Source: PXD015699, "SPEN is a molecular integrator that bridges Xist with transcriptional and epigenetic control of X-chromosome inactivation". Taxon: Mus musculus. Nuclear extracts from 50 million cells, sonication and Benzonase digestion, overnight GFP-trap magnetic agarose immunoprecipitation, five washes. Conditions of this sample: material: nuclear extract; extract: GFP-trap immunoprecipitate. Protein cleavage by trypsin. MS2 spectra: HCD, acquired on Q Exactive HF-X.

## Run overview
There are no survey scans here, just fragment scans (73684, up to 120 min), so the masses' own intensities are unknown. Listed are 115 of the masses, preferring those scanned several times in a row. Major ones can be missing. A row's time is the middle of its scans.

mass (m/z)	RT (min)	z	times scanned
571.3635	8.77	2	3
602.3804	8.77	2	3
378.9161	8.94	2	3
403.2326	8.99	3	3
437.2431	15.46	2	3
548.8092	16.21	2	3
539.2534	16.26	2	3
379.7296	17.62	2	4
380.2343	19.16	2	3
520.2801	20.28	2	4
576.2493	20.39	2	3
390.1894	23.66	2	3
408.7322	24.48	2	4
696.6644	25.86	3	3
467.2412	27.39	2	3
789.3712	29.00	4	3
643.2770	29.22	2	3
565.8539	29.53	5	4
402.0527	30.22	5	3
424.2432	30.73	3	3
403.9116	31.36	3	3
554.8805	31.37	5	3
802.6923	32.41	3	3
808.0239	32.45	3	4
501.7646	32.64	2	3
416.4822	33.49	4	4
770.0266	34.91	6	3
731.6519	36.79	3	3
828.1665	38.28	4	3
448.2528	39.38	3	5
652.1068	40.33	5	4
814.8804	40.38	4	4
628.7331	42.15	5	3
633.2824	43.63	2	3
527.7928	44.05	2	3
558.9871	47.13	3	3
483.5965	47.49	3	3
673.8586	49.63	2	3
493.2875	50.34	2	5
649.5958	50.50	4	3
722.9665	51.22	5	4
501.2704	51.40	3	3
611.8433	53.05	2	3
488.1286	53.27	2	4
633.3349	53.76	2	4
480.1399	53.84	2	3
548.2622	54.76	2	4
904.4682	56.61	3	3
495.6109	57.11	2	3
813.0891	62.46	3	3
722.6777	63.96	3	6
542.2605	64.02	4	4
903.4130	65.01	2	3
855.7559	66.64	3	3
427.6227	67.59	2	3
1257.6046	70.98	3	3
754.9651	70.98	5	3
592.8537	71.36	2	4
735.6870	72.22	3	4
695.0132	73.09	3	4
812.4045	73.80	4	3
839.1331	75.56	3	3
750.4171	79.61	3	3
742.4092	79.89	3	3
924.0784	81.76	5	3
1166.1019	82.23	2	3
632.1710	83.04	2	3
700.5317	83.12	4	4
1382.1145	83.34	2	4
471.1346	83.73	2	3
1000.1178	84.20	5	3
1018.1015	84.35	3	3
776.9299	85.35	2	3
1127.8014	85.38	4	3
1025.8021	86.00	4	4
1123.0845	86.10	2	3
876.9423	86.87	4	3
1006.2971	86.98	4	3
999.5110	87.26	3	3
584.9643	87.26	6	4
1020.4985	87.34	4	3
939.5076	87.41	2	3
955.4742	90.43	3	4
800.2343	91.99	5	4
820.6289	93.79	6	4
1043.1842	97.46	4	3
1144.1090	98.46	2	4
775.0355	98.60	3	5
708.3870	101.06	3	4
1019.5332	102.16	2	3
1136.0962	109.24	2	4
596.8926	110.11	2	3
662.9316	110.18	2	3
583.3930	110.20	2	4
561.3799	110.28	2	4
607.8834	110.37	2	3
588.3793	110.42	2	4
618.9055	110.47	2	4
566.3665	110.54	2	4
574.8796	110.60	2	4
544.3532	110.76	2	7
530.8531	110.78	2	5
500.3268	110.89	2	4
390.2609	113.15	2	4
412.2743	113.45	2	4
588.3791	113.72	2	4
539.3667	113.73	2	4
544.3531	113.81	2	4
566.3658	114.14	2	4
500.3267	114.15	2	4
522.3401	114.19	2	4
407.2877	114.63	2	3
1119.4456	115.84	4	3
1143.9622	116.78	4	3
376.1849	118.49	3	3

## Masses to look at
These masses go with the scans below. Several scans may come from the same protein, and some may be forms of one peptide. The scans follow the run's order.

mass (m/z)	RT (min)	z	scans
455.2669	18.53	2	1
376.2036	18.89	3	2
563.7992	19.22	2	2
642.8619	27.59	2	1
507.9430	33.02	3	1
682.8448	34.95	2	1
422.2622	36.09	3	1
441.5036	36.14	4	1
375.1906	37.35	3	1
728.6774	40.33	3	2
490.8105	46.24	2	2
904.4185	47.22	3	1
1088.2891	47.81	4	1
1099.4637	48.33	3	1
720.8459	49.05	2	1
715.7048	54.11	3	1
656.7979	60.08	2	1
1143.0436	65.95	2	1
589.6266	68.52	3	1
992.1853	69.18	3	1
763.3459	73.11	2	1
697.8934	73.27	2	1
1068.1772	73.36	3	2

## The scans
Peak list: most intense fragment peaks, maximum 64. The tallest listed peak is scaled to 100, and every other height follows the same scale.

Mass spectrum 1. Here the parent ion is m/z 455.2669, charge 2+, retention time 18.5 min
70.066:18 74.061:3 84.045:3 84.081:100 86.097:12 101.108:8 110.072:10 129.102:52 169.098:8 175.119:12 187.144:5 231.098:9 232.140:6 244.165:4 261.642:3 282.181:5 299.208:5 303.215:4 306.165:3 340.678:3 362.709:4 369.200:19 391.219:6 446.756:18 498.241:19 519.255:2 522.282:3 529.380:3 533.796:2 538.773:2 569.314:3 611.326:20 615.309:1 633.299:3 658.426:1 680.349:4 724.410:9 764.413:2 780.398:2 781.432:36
Explained peaks: immonium E-18 (84.05), immonium K-17 (84.08), immonium L/I (86.10), a1 (101.11), immonium H (110.07), b2-17 (169.10), y1 (175.12), y2 (232.14), b3-17 (282.18), b3 (299.21), y5^2+ (306.17), y6^2+ (362.71), y3 (369.20), y7^2+ (391.22), prec-17^2+ (446.76), y4 (498.24), y5 (611.33), y6 (724.41), y7 (781.43)
Likeliest peptide: KGLLEHGR
Confidence in the match: very high
From: Nuclear receptor corepressor 2 (Ncor2, Q9WU42)

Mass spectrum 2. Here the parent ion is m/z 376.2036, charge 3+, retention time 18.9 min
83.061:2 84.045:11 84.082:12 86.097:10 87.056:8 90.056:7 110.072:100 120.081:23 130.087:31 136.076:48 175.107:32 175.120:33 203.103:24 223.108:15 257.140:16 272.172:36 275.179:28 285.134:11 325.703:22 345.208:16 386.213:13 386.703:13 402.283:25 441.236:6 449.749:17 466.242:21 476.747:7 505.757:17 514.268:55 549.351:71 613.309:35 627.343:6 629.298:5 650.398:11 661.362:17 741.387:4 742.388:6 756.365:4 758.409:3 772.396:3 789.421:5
Explained peaks: immonium E-18 (84.05), immonium L/I (86.10), immonium N (87.06), y1 (175.12), y2 (272.17), y3 (386.21), y7-17^2+ (441.24), y7^2+ (449.75), b8^2+ (476.75), y8-17^2+ (505.76), y8^2+ (514.27), b5 (627.34), y5 (629.30), b6 (741.39), y6 (742.39)
Likeliest peptide: VERIENNPR
Confidence in the match: very high
From: Nuclear receptor corepressor 2 (Ncor2, Q9WU42)

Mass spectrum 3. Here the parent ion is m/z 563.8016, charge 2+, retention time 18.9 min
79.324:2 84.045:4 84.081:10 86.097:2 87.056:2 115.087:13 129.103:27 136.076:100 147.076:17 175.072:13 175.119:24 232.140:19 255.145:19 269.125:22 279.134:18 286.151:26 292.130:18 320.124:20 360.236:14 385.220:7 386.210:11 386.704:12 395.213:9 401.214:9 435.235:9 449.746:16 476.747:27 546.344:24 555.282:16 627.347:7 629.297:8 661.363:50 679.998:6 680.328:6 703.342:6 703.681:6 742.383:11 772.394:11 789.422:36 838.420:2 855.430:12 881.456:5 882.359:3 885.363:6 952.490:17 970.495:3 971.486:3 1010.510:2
The same neutral mass as scan 2, in a different charge state and at about the same time. Shared peaks include that scan's b5, b8^2+, y1, y3, y5, y6 and y7^2+.
Explained peaks: immonium E-18 (84.05), immonium L/I (86.10), immonium N (87.06), y1 (175.12), y2-17 (255.15), b3 (385.22), y3 (386.21), y7^2+ (449.75), b8^2+ (476.75), prec-17^2+ (555.28), b5 (627.35), y5 (629.30), y6 (742.38), b7 (855.43), y7-17 (881.46), b8 (952.49), y8-17 (1010.51)
Likeliest peptide: VERIENNPR
Confidence in the match: very high
From: Nuclear receptor corepressor 2 (Ncor2, Q9WU42)

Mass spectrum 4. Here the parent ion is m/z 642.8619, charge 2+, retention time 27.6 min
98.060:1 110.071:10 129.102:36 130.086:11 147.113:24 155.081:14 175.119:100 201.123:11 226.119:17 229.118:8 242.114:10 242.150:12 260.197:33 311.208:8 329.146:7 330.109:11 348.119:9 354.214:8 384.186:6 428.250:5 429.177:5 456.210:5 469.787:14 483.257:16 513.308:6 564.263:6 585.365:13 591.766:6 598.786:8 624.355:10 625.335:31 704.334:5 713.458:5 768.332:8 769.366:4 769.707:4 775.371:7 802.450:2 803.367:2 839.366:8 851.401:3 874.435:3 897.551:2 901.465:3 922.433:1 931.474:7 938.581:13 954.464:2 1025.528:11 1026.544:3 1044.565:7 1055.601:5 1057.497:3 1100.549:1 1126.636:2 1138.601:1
Explained peaks: y1-18 (129.10), y1-17 (130.09), y1 (147.11), b3-18 (242.11), y2 (260.20), b4-18 (329.15), int PQK (354.21), y8^2+ (469.79), y9^2+ (513.31), y5 (585.37), y6 (713.46), y8 (938.58), b10 (1025.53), y10 (1126.64), b11 (1138.60)
Likeliest peptide: ASTSPQKPLDLK
Confidence in the match: very high
From: Nuclear receptor corepressor 2 (Ncor2, Q9WU42)

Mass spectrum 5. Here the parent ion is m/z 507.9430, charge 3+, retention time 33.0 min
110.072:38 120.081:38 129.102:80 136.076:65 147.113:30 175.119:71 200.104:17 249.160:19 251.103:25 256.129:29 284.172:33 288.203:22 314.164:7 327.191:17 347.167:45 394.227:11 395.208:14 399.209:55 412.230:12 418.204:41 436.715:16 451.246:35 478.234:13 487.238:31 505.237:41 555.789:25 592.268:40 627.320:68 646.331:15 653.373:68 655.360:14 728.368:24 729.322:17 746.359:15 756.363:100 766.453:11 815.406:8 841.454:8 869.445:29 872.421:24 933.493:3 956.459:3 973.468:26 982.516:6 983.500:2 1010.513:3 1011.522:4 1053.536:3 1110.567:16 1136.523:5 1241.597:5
Explained peaks: immonium H (110.07), y1-18 (129.10), y1 (147.11), y2 (284.17), b5^2+ (314.16), y5^2+ (327.19), y3-17 (395.21), b3 (399.21), y3 (412.23), b5 (627.32), y5 (653.37), a6 (728.37), b6 (756.36), y6 (766.45), a7 (841.45), b7 (869.45), y8 (1010.51)
Likeliest peptide: RQNLDEILQQHK
Confidence in the match: very high
From: Nuclear receptor corepressor 2 (Ncor2, Q9WU42)

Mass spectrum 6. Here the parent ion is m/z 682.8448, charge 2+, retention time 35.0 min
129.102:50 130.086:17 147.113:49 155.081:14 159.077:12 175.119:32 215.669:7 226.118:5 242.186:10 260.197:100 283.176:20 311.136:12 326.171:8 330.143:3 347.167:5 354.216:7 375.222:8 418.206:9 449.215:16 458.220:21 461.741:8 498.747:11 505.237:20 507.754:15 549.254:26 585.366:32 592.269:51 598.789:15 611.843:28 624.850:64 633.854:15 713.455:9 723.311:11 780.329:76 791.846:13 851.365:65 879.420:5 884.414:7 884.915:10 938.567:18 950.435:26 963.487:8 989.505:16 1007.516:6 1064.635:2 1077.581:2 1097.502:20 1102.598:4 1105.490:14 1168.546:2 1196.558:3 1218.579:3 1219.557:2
Against scan 4, the neutral mass is about 79.97 Da heavier. Shared peaks include scan 4's y1, y2, y5, y6 and y8. Moved by the same mass: scan 4's b10 to 1105.49, b11 to 1218.58.
Explained peaks: y1-18 (129.10), y1-17 (130.09), y1 (147.11), b2 (159.08), y2-18 (242.19), y2 (260.20), int PLD (326.17), int PQK (354.22), y3 (375.22), y5 (585.37), prec-98^2+ (633.85), y6 (713.46), b7 (780.33), y8 (938.57), b10-98 (1007.52), b10 (1105.49), b11 (1218.58)
Likeliest peptide: ASTS[Phospho]PQKPLDLK
Confidence in the match: moderate
Alternative assignments: AST[Phospho]SPQKPLDLK [very low]
The peaks do not settle the modification site.
From: Nuclear receptor corepressor 2 (Ncor2, Q9WU42)

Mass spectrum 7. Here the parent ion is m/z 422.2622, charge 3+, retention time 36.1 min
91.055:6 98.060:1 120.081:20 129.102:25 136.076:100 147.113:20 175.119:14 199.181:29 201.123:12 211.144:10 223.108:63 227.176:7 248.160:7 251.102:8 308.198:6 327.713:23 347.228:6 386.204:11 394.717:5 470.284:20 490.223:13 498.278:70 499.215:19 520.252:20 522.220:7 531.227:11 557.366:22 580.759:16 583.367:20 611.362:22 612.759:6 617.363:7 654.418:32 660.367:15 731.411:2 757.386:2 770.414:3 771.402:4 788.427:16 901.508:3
Explained peaks: y1-18 (129.10), y1 (147.11), y2 (248.16), int IPP (308.20), y6^2+ (327.71), y3 (347.23), a5 (470.28), b5 (498.28), y5 (557.37), a6 (583.37), b6 (611.36), y6 (654.42)
Likeliest peptide: QRAAAIPPIVTK
Confidence in the match: very high
From: Nuclear receptor corepressor 2 (Ncor2, Q9WU42)

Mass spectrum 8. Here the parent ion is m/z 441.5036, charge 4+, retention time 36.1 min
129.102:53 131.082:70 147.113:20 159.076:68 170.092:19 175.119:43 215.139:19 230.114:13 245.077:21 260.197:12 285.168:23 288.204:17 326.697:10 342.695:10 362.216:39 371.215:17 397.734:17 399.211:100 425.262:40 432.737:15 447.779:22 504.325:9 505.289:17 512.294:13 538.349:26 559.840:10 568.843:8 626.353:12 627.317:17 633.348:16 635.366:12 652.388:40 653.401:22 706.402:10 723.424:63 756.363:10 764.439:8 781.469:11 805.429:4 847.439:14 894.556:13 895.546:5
Against scan 5, this peptide measures about 241.18 Da heavier. Recurring here: that scan's b3, b5, b6 and y1. Moved by the same mass, divided by the ion's charge: scan 5's y3 to 653.40 (y5 here), y5 to 894.56 (y7 here), y5^2+ to 447.78 (y7^2+ here).
Explained peaks: y1-18 (129.10), y1 (147.11), y2 (260.20), b2 (285.17), a3 (371.22), b3 (399.21), y7^2+ (447.78), y8^2+ (504.33), b4 (512.29), y9-18^2+ (559.84), y9^2+ (568.84), y10^2+ (626.35), b5 (627.32), y5 (653.40), b6 (756.36), y6-17 (764.44), y6 (781.47), y7 (894.56)
Likeliest peptide: RQNLDEILQQHKLK
Confidence in the match: very high
From: Nuclear receptor corepressor 2 (Ncor2, Q9WU42)

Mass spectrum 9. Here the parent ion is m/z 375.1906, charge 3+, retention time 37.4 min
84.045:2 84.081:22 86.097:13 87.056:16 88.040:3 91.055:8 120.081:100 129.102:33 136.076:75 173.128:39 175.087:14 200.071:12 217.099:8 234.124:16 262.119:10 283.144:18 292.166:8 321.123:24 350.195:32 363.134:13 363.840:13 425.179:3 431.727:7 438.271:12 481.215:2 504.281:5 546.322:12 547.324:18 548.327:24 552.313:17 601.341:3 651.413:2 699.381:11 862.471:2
Explained peaks: immonium K-17 (84.08), a1 (87.06), immonium F (120.08), y1-18 (129.10), immonium Y (136.08), a2 (234.12), b2 (262.12), int YK (292.17), y5^2+ (350.20), b3 (425.18), y6^2+ (431.73), y3 (438.27), y4 (552.31), y5 (699.38)
Likeliest peptide: NFYFNYKK
Confidence in the match: very high
From: Nuclear receptor corepressor 2 (Ncor2, Q9WU42)

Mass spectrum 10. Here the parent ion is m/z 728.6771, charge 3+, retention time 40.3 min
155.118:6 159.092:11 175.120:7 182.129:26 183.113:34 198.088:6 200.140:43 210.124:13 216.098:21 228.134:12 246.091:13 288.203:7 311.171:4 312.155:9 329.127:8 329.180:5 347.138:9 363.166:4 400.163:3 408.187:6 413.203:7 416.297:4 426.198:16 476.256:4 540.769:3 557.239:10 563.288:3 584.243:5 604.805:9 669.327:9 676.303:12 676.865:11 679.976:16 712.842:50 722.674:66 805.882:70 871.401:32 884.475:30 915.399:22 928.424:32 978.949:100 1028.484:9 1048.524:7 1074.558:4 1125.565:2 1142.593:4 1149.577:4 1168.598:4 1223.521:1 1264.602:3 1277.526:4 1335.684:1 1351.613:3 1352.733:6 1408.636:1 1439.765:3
Explained peaks: immonium W (159.09), int TN-18 (198.09), a2 (200.14), b2-18 (210.12), int TN (216.10), b2 (228.13), int NM (246.09), b3-18 (311.17), b3-17 (312.16), int TNM-18 (329.13), b3 (329.18), int TNM (347.14), b4-17 (426.20), y7^2+ (476.26), b5-17 (557.24), y9^2+ (604.81), y10^2+ (669.33), y11^2+ (712.84), prec-18^3+ (722.67), y12^2+ (805.88), y13^2+ (871.40), y14^2+ (928.42), y15^2+ (978.95), y16^2+ (1028.48)
Likeliest peptide: QVTNMWSEQERDTFREK
Confidence in the match: very high
From: Nuclear receptor corepressor 2 (Ncor2, Q9WU42)
Another precursor seems to contribute: KDNGEFSHHDLAPSLDTGTTEEDRLK, charge 4, m/z 728.85; its peaks: y3 (416.30), b8 (915.40), y9 (1048.52), y10 (1149.58), y11 (1264.60)

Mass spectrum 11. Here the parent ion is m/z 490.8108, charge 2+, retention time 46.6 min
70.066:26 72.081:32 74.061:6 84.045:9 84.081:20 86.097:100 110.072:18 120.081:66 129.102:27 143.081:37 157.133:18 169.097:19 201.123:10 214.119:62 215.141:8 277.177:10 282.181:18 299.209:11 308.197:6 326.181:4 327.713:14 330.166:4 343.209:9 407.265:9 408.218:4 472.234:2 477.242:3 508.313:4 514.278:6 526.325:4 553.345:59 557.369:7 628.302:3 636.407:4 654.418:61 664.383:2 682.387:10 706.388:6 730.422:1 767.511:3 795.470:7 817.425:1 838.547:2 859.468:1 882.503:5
Compared with scan 7, the neutral mass is about 284.16 Da lighter. Shared peaks include that scan's y5, y6 and y6^2+. Shifted by that mass: scan 7's b5 to 214.12 (b3 here).
Explained peaks: immonium P (70.07), immonium V (72.08), immonium T (74.06), immonium K-17 (84.08), immonium L/I (86.10), y1-18 (129.10), b2 (143.08), int VT (201.12), b3 (214.12), int AIP (282.18), int IPP (308.20), y6^2+ (327.71), int PPIV (407.27), int PPIVT (508.31), y5 (557.37), y6-18 (636.41), y6 (654.42), y8 (838.55)
Likeliest peptide: AAAIPPIVTK
Confidence in the match: high
From: Nuclear receptor corepressor 2 (Ncor2, Q9WU42)
Another precursor seems to contribute: VSLEPLPAR, charge 2, m/z 491.29; its peaks: y3 (343.21), y5 (553.35), y6 (682.39), y7 (795.47), y8 (882.50)

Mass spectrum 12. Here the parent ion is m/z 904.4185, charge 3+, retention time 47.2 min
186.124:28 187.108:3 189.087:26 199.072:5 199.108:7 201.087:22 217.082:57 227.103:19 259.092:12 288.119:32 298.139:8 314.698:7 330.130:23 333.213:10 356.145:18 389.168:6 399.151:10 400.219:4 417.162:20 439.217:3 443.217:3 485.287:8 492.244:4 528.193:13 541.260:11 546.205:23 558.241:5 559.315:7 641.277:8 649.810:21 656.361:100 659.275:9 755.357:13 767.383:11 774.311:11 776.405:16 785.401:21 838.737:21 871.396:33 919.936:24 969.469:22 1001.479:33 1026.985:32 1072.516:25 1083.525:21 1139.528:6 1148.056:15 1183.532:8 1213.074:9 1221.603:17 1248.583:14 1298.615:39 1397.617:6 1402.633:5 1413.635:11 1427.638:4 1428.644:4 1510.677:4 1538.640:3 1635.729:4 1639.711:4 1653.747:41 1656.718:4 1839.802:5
Explained peaks: int GK (186.12), int SV (187.11), a2 (189.09), b2-18 (199.07), int PE-28 (199.11), int EA (201.09), b2 (217.08), int PE (227.10), int EE (259.09), b3 (288.12), int PEA (298.14), int EAE (330.13), y3 (333.21), int PEE (356.15), a4 (389.17), b4-18 (399.15), int DVGK (400.22), b4 (417.16), int AEEI (443.22), b5-18 (528.19), b5 (546.21), b6-18 (641.28), y12^2+ (649.81), y6 (656.36), b7 (774.31), y7 (785.40), y17^2+ (919.94), y18^2+ (969.47), y9 (1001.48), y19^2+ (1026.99), y10 (1072.52), y20^2+ (1083.53), y21-17^2+ (1139.53), y21^2+ (1148.06), y12 (1298.62), b13 (1413.64), y15-18 (1635.73), y15 (1653.75)
Likeliest peptide: SEAEEIDVGKPEEPEASEEPPESVK
Confidence in the match: very high
From: Nuclear receptor corepressor 2 (Ncor2, Q9WU42)

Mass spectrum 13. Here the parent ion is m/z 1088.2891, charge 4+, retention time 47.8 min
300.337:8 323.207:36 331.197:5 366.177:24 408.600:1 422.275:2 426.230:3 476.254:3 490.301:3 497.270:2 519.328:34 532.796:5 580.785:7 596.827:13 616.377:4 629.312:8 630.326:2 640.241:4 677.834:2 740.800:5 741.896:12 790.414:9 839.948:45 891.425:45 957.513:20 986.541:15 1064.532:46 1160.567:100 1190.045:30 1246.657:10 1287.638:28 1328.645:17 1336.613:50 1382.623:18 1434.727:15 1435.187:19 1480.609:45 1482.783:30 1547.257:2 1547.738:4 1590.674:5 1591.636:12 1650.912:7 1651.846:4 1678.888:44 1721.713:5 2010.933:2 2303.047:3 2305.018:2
Explained peaks: int PPK (323.21), b3 (366.18), int VPPK (422.28), int PVPPV (490.30), int PPKPV (519.33), b10^2+ (580.79), int PPKPVP (616.38), b11^2+ (629.31), y6 (640.24), b12^2+ (677.83), y14^2+ (740.80), b13^2+ (741.90), b14^2+ (790.41), b15^2+ (839.95), y25^3+ (891.43), b26^3+ (957.51), b18^2+ (986.54), b10 (1160.57), y22^2+ (1190.05), b23^2+ (1246.66), y25-98^2+ (1287.64), y25^2+ (1336.61), y14-98 (1382.62), y14 (1480.61), b13 (1482.78), y29^2+ (1547.26), y15-18 (1590.67), y15-17 (1591.64), b15 (1678.89)
Likeliest peptide: VHEPPREDTVPPKPVPPVPPPTQHLQPEGDVSQQSGGS[Phospho]PR
Confidence in the match: moderate
Alternative assignments: VHEPPREDTVPPKPVPPVPPPTQHLQPEGDVSQQS[Phospho]GGSPR [very low]
The peaks do not settle the modification site.
From: Nuclear receptor corepressor 2 (Ncor2, Q9WU42)

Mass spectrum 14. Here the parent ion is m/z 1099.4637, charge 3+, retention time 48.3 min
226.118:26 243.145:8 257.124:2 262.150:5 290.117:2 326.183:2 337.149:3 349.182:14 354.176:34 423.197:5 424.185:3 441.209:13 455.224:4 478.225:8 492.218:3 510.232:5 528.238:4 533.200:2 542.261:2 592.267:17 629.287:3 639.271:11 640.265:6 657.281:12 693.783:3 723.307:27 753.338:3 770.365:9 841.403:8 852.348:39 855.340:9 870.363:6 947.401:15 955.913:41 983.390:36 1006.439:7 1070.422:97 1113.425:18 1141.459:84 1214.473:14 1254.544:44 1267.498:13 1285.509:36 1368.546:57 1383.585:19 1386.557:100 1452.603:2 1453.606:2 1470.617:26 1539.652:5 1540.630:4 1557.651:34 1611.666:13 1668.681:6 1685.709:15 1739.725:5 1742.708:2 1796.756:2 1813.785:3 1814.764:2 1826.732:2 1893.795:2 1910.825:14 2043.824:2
Explained peaks: int PQ (226.12), int QQ (257.12), y2 (262.15), b3 (290.12), y3 (349.18), int PQQ (354.18), int PQQS (441.21), int TPQQ (455.22), y4 (478.23), int PQQSS (528.24), b5 (533.20), y5 (592.27), int PQQSSE (657.28), b13^2+ (693.78), y6 (723.31), y7 (852.35), b8 (855.34), b16^2+ (870.36), y17-17^2+ (947.40), y17^2+ (955.91), y8 (983.39), y18^2+ (1006.44), y9 (1070.42), b10 (1113.43), y10 (1141.46), b11 (1214.47), y11 (1254.54), b12-18 (1267.50), b12 (1285.51), b13-18 (1368.55), y12 (1383.59), b13 (1386.56), y13-18 (1452.60), y13-18 iso1 (1453.61), y13 (1470.62), y28^2+ (1539.65), y14-17 (1540.63), y14 (1557.65), b15 (1611.67), y15-17 (1668.68), y15 (1685.71), b16 (1739.73), y17-17 (1893.80), y17 (1910.83)
Likeliest peptide: SMANEANHEETATPQQSSELASMEMNESSR
Confidence in the match: very high
From: Nuclear receptor corepressor 2 (Ncor2, Q9WU42)

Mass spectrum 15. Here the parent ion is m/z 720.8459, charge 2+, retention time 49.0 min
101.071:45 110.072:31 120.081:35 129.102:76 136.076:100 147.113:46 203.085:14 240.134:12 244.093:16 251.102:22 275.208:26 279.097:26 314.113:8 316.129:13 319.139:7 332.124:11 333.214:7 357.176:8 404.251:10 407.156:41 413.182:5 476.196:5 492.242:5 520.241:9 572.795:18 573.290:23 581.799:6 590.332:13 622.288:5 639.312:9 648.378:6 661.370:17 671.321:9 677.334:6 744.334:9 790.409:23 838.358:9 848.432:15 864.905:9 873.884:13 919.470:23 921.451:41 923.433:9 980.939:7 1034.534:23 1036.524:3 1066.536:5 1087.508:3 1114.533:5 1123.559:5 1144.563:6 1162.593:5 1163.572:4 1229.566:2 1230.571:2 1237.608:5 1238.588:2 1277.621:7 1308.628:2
Explained peaks: immonium Q (101.07), y1-18 (129.10), immonium Y (136.08), y1 (147.11), int DQ (244.09), a2 (251.10), y2 (275.21), b2 (279.10), int WE (316.13), int DQL (357.18), y3 (404.25), b3 (407.16), a4 (492.24), b4 (520.24), y9-18^2+ (572.80), y9-17^2+ (573.29), y9^2+ (581.80), y4 (590.33), y10^2+ (639.31), y5 (661.37), y6 (790.41), y7 (921.45), y8 (1034.53), y9 (1162.59), y10 (1277.62)
Likeliest peptide: YDQLMEAWEKK
Confidence in the match: very high
From: Nuclear receptor corepressor 2 (Ncor2, Q9WU42) (or a close relative)

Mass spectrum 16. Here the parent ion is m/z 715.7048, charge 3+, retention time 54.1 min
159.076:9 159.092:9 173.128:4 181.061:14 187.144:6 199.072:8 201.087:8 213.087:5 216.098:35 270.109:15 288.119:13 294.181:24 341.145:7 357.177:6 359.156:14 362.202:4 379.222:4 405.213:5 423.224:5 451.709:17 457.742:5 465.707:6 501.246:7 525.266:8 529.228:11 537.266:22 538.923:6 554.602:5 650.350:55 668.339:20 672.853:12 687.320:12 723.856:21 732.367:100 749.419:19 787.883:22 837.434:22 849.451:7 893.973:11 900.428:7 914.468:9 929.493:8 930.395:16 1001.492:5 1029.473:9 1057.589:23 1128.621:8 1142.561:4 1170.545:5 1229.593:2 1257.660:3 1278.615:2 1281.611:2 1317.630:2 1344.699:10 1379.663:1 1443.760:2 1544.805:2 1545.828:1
Explained peaks: b2 (159.08), int AGS (216.10), b3-18 (270.11), b3 (288.12), b4-18 (341.15), b4 (359.16), y4 (362.20), y13^2+ (672.85), y16^2+ (837.43), y17^2+ (893.97), y18^2+ (929.49), y10 (1057.59), y11 (1128.62), y12 (1257.66), y13 (1344.70), y14 (1443.76), y15 (1544.81)
Likeliest peptide: GTEAIETVSEAPLKVEEAGSK
Confidence in the match: very high
From: Nuclear receptor corepressor 2 (Ncor2, Q9WU42)

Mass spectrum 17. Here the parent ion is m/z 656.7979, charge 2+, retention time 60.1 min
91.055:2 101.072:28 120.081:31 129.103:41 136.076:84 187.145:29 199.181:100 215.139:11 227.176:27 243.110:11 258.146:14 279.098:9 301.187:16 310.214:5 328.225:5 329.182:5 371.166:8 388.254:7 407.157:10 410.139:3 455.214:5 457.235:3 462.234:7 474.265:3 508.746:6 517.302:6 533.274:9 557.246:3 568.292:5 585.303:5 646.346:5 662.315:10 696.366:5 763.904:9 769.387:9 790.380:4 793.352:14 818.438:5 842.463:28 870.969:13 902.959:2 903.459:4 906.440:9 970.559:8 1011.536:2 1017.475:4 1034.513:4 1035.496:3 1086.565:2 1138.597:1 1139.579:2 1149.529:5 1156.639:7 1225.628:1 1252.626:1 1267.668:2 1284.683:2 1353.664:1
Compared with scan 15, the neutral mass is about 128.10 Da lighter. Shared peaks include scan 15's b2 and b3. Moved by the same mass: scan 15's y4 to 462.23 (y3 here), y5 to 533.27 (y4 here), y6 to 662.32 (y5 here), y7 to 793.35 (y6 here), y8 to 906.44 (y7 here).
Explained peaks: immonium Q (101.07), y1-18 (129.10), immonium Y (136.08), y2-18 (258.15), b2 (279.10), b3 (407.16), y3 (462.23), y8-18^2+ (508.75), y4 (533.27), y5 (662.32), y6 (793.35), y7 (906.44), y8-17 (1017.48), y8 (1034.51), y9 (1149.53)
Likeliest peptide: YDQLMEAWEK
Confidence in the match: very high
From: Nuclear receptor corepressor 2 (Ncor2, Q9WU42) (or a close relative)
Another precursor seems to contribute: LITINQQWKPVEELQK, charge 3, m/z 656.37; its peaks: b2 (227.18), b3 (328.23), y3 (388.25), y4 (517.30), y5 (646.35), y7 (842.46), y8 (970.56), y9 (1156.64)

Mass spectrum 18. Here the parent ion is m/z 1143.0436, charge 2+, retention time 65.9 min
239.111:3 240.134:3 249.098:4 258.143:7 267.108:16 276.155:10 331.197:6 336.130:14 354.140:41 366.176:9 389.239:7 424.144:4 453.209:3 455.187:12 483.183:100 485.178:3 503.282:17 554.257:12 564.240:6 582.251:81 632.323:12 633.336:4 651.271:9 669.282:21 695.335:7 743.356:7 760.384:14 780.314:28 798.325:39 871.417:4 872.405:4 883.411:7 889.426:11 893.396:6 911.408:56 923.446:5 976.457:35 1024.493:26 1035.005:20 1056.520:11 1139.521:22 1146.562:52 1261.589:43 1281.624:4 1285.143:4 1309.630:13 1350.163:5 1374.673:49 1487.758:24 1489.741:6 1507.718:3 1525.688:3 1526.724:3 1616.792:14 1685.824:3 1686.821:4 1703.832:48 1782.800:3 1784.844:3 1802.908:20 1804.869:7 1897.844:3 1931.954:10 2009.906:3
Explained peaks: int EH-28 (239.11), int EH-18 (249.10), y2-18 (258.14), int EH (267.11), y2 (276.16), b3-18 (336.13), b3 (354.14), int HEV (366.18), y3 (389.24), int HEVS (453.21), a4 (455.19), b4 (483.18), y4 (503.28), a5 (554.26), b5-18 (564.24), b5 (582.25), y5 (632.32), b6-18 (651.27), b6 (669.28), y6-17 (743.36), y6 (760.38), b7-18 (780.31), b7 (798.33), y7-18 (871.42), y7-17 (872.41), a8 (883.41), y7 (889.43), b8-18 (893.40), b8 (911.41), y8 (976.46), b9 (1024.49), y18^2+ (1035.01), b10 (1139.52), y10 (1146.56), y11 (1261.59), a12 (1281.62), b12 (1309.63), y12 (1374.67), y13 (1487.76), b14 (1525.69), y14 (1616.79), y15-18 (1685.82), y15-18 iso1 (1686.82), y15 (1703.83), b16 (1782.80), y16 (1802.91), y17 (1931.95)
Likeliest peptide: SEHEVSEIIDGLSEQENLEK
Confidence in the match: very high
From: Nuclear receptor corepressor 2 (Ncor2, Q9WU42)

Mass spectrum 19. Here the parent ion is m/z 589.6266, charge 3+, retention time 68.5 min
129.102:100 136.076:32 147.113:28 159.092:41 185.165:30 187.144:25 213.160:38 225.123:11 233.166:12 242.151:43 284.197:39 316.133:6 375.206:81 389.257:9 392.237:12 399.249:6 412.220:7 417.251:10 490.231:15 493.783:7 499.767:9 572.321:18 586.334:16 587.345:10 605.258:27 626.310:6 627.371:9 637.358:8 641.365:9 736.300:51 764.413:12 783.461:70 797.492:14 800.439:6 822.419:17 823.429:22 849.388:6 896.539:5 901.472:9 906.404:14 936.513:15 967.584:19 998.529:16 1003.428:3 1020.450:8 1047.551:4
Explained peaks: y1-18 (129.10), y1 (147.11), y3 (375.21), b3 (389.26), y4 (490.23), y5 (605.26), y6 (736.30), y7 (849.39), b8-17 (901.47), y8 (906.40), y9-17 (1003.43), y9 (1020.45)
Likeliest peptide: IKFINMNGLMDDPMK
Confidence in the match: very high
From: Nuclear receptor corepressor 2 (Ncor2, Q9WU42)

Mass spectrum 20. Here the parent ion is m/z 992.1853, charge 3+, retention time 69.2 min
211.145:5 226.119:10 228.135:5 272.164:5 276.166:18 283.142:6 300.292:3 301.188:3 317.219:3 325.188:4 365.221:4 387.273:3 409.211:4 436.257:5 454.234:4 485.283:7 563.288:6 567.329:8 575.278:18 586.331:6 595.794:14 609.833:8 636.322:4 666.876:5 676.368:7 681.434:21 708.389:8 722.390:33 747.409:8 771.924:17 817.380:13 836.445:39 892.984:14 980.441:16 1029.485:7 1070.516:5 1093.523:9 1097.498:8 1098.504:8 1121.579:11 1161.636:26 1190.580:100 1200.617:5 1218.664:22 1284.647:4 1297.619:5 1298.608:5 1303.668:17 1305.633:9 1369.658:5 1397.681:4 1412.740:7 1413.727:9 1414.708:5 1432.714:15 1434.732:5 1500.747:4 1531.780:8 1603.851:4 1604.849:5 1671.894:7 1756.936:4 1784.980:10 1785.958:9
Explained peaks: int LP (211.15), int PQ (226.12), int QV (228.14), y2 (276.17), int GPQ (283.14), int PQV (325.19), y5 (575.28), y10^2+ (595.79), b12^2+ (609.83), b6 (636.32), b14^2+ (722.39), b15^2+ (771.92), y7 (817.38), b16^2+ (836.45), b17^2+ (892.98), y8 (980.44), y9 (1093.52), b11 (1161.64), y10 (1190.58), b12 (1218.66), y11 (1303.67), y12-18 (1414.71), y12 (1432.71), y13 (1531.78), b16 (1671.89), b17 (1784.98)
Likeliest peptide: AEAAHRILEGLGPQVELPLYNQPSDTR
Confidence in the match: high
From: Nuclear receptor corepressor 2 (Ncor2, Q9WU42)

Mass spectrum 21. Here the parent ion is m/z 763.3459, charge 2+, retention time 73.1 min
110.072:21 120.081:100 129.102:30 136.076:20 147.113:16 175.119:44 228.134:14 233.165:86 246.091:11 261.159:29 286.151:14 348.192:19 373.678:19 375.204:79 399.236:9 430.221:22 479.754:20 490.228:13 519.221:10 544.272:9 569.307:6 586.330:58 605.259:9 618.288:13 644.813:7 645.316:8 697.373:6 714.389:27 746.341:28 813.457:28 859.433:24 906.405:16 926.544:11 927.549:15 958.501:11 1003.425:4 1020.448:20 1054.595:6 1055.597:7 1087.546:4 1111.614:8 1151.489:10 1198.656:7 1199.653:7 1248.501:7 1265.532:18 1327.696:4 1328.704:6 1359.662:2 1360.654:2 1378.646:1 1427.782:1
Relative to scan 19, the neutral mass is about 241.18 Da lighter. Shared peaks include that scan's y1, y4, y5, y8 and y9.
Explained peaks: immonium F (120.08), y1-18 (129.10), y1 (147.11), int IN (228.13), a2 (233.17), int NM (246.09), b2 (261.16), b3 (375.20), y4 (490.23), y5 (605.26), y8 (906.41), y9-17 (1003.43), y9 (1020.45), b10 (1151.49), y11-17 (1248.50), y11 (1265.53)
Likeliest peptide: FINMNGLMDDPMK
Confidence in the match: very high
From: Nuclear receptor corepressor 2 (Ncor2, Q9WU42)

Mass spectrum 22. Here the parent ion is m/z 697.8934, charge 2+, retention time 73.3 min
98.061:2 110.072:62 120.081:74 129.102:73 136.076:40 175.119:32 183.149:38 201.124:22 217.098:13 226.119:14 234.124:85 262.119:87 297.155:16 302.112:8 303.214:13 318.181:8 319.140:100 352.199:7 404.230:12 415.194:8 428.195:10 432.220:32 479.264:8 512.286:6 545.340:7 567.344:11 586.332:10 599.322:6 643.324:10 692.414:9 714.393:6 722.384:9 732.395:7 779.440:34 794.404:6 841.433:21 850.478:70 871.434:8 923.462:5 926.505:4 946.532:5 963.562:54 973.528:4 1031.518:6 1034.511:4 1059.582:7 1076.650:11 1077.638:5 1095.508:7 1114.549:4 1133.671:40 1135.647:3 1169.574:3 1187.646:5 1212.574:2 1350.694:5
Explained peaks: immonium F (120.08), y1-18 (129.10), a2 (234.12), b2 (262.12), b3-17 (302.11), y2 (303.21), int FGL (318.18), b3 (319.14), a4 (404.23), b4-17 (415.19), b4 (432.22), y4 (545.34), b6-17 (599.32), y5 (692.41), y6 (779.44), y7 (850.48), y8-17 (946.53), y8 (963.56), y9 (1076.65), y10 (1133.67)
Likeliest peptide: NFGLIASFLERK
Confidence in the match: very high
From: Nuclear receptor corepressor 2 (Ncor2, Q9WU42)
Another precursor seems to contribute: SKPGAAMVEMADGYAVDRAITHLNNNFMFGQK, charge 5, m/z 697.54; its peaks: y4 (479.26), b6 (512.29), b7 (643.32), b9 (871.43)

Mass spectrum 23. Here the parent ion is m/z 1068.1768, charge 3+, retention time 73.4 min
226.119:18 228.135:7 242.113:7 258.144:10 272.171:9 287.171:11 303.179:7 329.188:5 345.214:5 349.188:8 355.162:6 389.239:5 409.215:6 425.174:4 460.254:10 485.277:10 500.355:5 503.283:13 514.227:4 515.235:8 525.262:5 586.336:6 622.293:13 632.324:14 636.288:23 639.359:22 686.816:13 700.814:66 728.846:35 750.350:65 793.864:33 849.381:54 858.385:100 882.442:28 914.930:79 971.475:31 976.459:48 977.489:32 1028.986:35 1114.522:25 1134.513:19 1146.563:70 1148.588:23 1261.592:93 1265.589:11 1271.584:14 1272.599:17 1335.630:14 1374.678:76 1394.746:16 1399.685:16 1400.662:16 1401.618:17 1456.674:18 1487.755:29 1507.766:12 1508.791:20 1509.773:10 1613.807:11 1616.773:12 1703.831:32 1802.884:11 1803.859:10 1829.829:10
Compared with scan 18, this peptide measures about 917.44 Da heavier. Recurring here: scan 18's y5, y8, y10, y11, y12, y13, y15 and y16. Shifted by that mass: that scan's b3 to 1271.58 (b13 here).
Explained peaks: int NL (228.14), y2-18 (258.14), y3 (389.24), y4-18 (485.28), y4 (503.28), b6-18 (515.24), y11-18^2+ (622.29), y5 (632.32), b13^2+ (636.29), b14^2+ (700.81), b15^2+ (750.35), b16^2+ (793.86), b17-18^2+ (849.38), b17^2+ (858.39), b18^2+ (914.93), b19^2+ (971.48), y8 (976.46), b20^2+ (1028.99), b12 (1134.51), y10 (1146.56), y11 (1261.59), b13 (1271.58), b13 iso1 (1272.60), y24^2+ (1335.63), y12 (1374.68), y13 (1487.76), y15 (1703.83), y16 (1802.88)
Likeliest peptide: GSGLSMSAARSEHEVSEIIDGLSEQENLEK
Confidence in the match: high
From: Nuclear receptor corepressor 2 (Ncor2, Q9WU42)

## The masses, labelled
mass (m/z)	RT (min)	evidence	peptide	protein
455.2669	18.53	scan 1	KGLLEHGR	Ncor2
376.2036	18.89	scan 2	VERIENNPR	Ncor2
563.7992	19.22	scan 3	VERIENNPR	Ncor2
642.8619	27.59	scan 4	ASTSPQKPLDLK	Ncor2
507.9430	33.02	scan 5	RQNLDEILQQHK	Ncor2
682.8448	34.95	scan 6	ASTS[Phospho]PQKPLDLK (site uncertain)	Ncor2
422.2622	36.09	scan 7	QRAAAIPPIVTK	Ncor2
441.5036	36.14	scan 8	RQNLDEILQQHKLK	Ncor2
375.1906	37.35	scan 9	NFYFNYKK	Ncor2
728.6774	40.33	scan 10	QVTNMWSEQERDTFREK	Ncor2
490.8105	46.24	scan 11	AAAIPPIVTK	Ncor2
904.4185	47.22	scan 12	SEAEEIDVGKPEEPEASEEPPESVK	Ncor2
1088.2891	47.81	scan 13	VHEPPREDTVPPKPVPPVPPPTQHLQPEGDVSQQSGGS[Phospho]PR (site uncertain)	Ncor2
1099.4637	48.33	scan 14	SMANEANHEETATPQQSSELASMEMNESSR	Ncor2
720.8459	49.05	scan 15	YDQLMEAWEKK	Ncor2 (or a close relative)
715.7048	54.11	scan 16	GTEAIETVSEAPLKVEEAGSK	Ncor2
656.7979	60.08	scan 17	YDQLMEAWEK	Ncor2 (or a close relative)
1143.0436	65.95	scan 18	SEHEVSEIIDGLSEQENLEK	Ncor2
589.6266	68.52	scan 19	IKFINMNGLMDDPMK	Ncor2
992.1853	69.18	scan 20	AEAAHRILEGLGPQVELPLYNQPSDTR	Ncor2
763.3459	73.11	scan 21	FINMNGLMDDPMK	Ncor2
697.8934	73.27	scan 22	NFGLIASFLERK	Ncor2
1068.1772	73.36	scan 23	GSGLSMSAARSEHEVSEIIDGLSEQENLEK	Ncor2

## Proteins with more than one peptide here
- Scans 1, 2, 3, 4, 5, 6, 7, 8, 9, 10, 11, 12, 13, 14, 15, 16, 17, 18, 19, 20, 21, 22 and 23: 21 peptides of Nuclear receptor corepressor 2 (Ncor2, Q9WU42). These scans cover residues 238-264, 302-321, 358-387, 407-421, 427-443, 450-461, 581-610, 621-628, 647-668, 838-862, 879-899, 952-963 and 967-1018 of its 2472 residues. 2 of the peptides could also come from a close relative.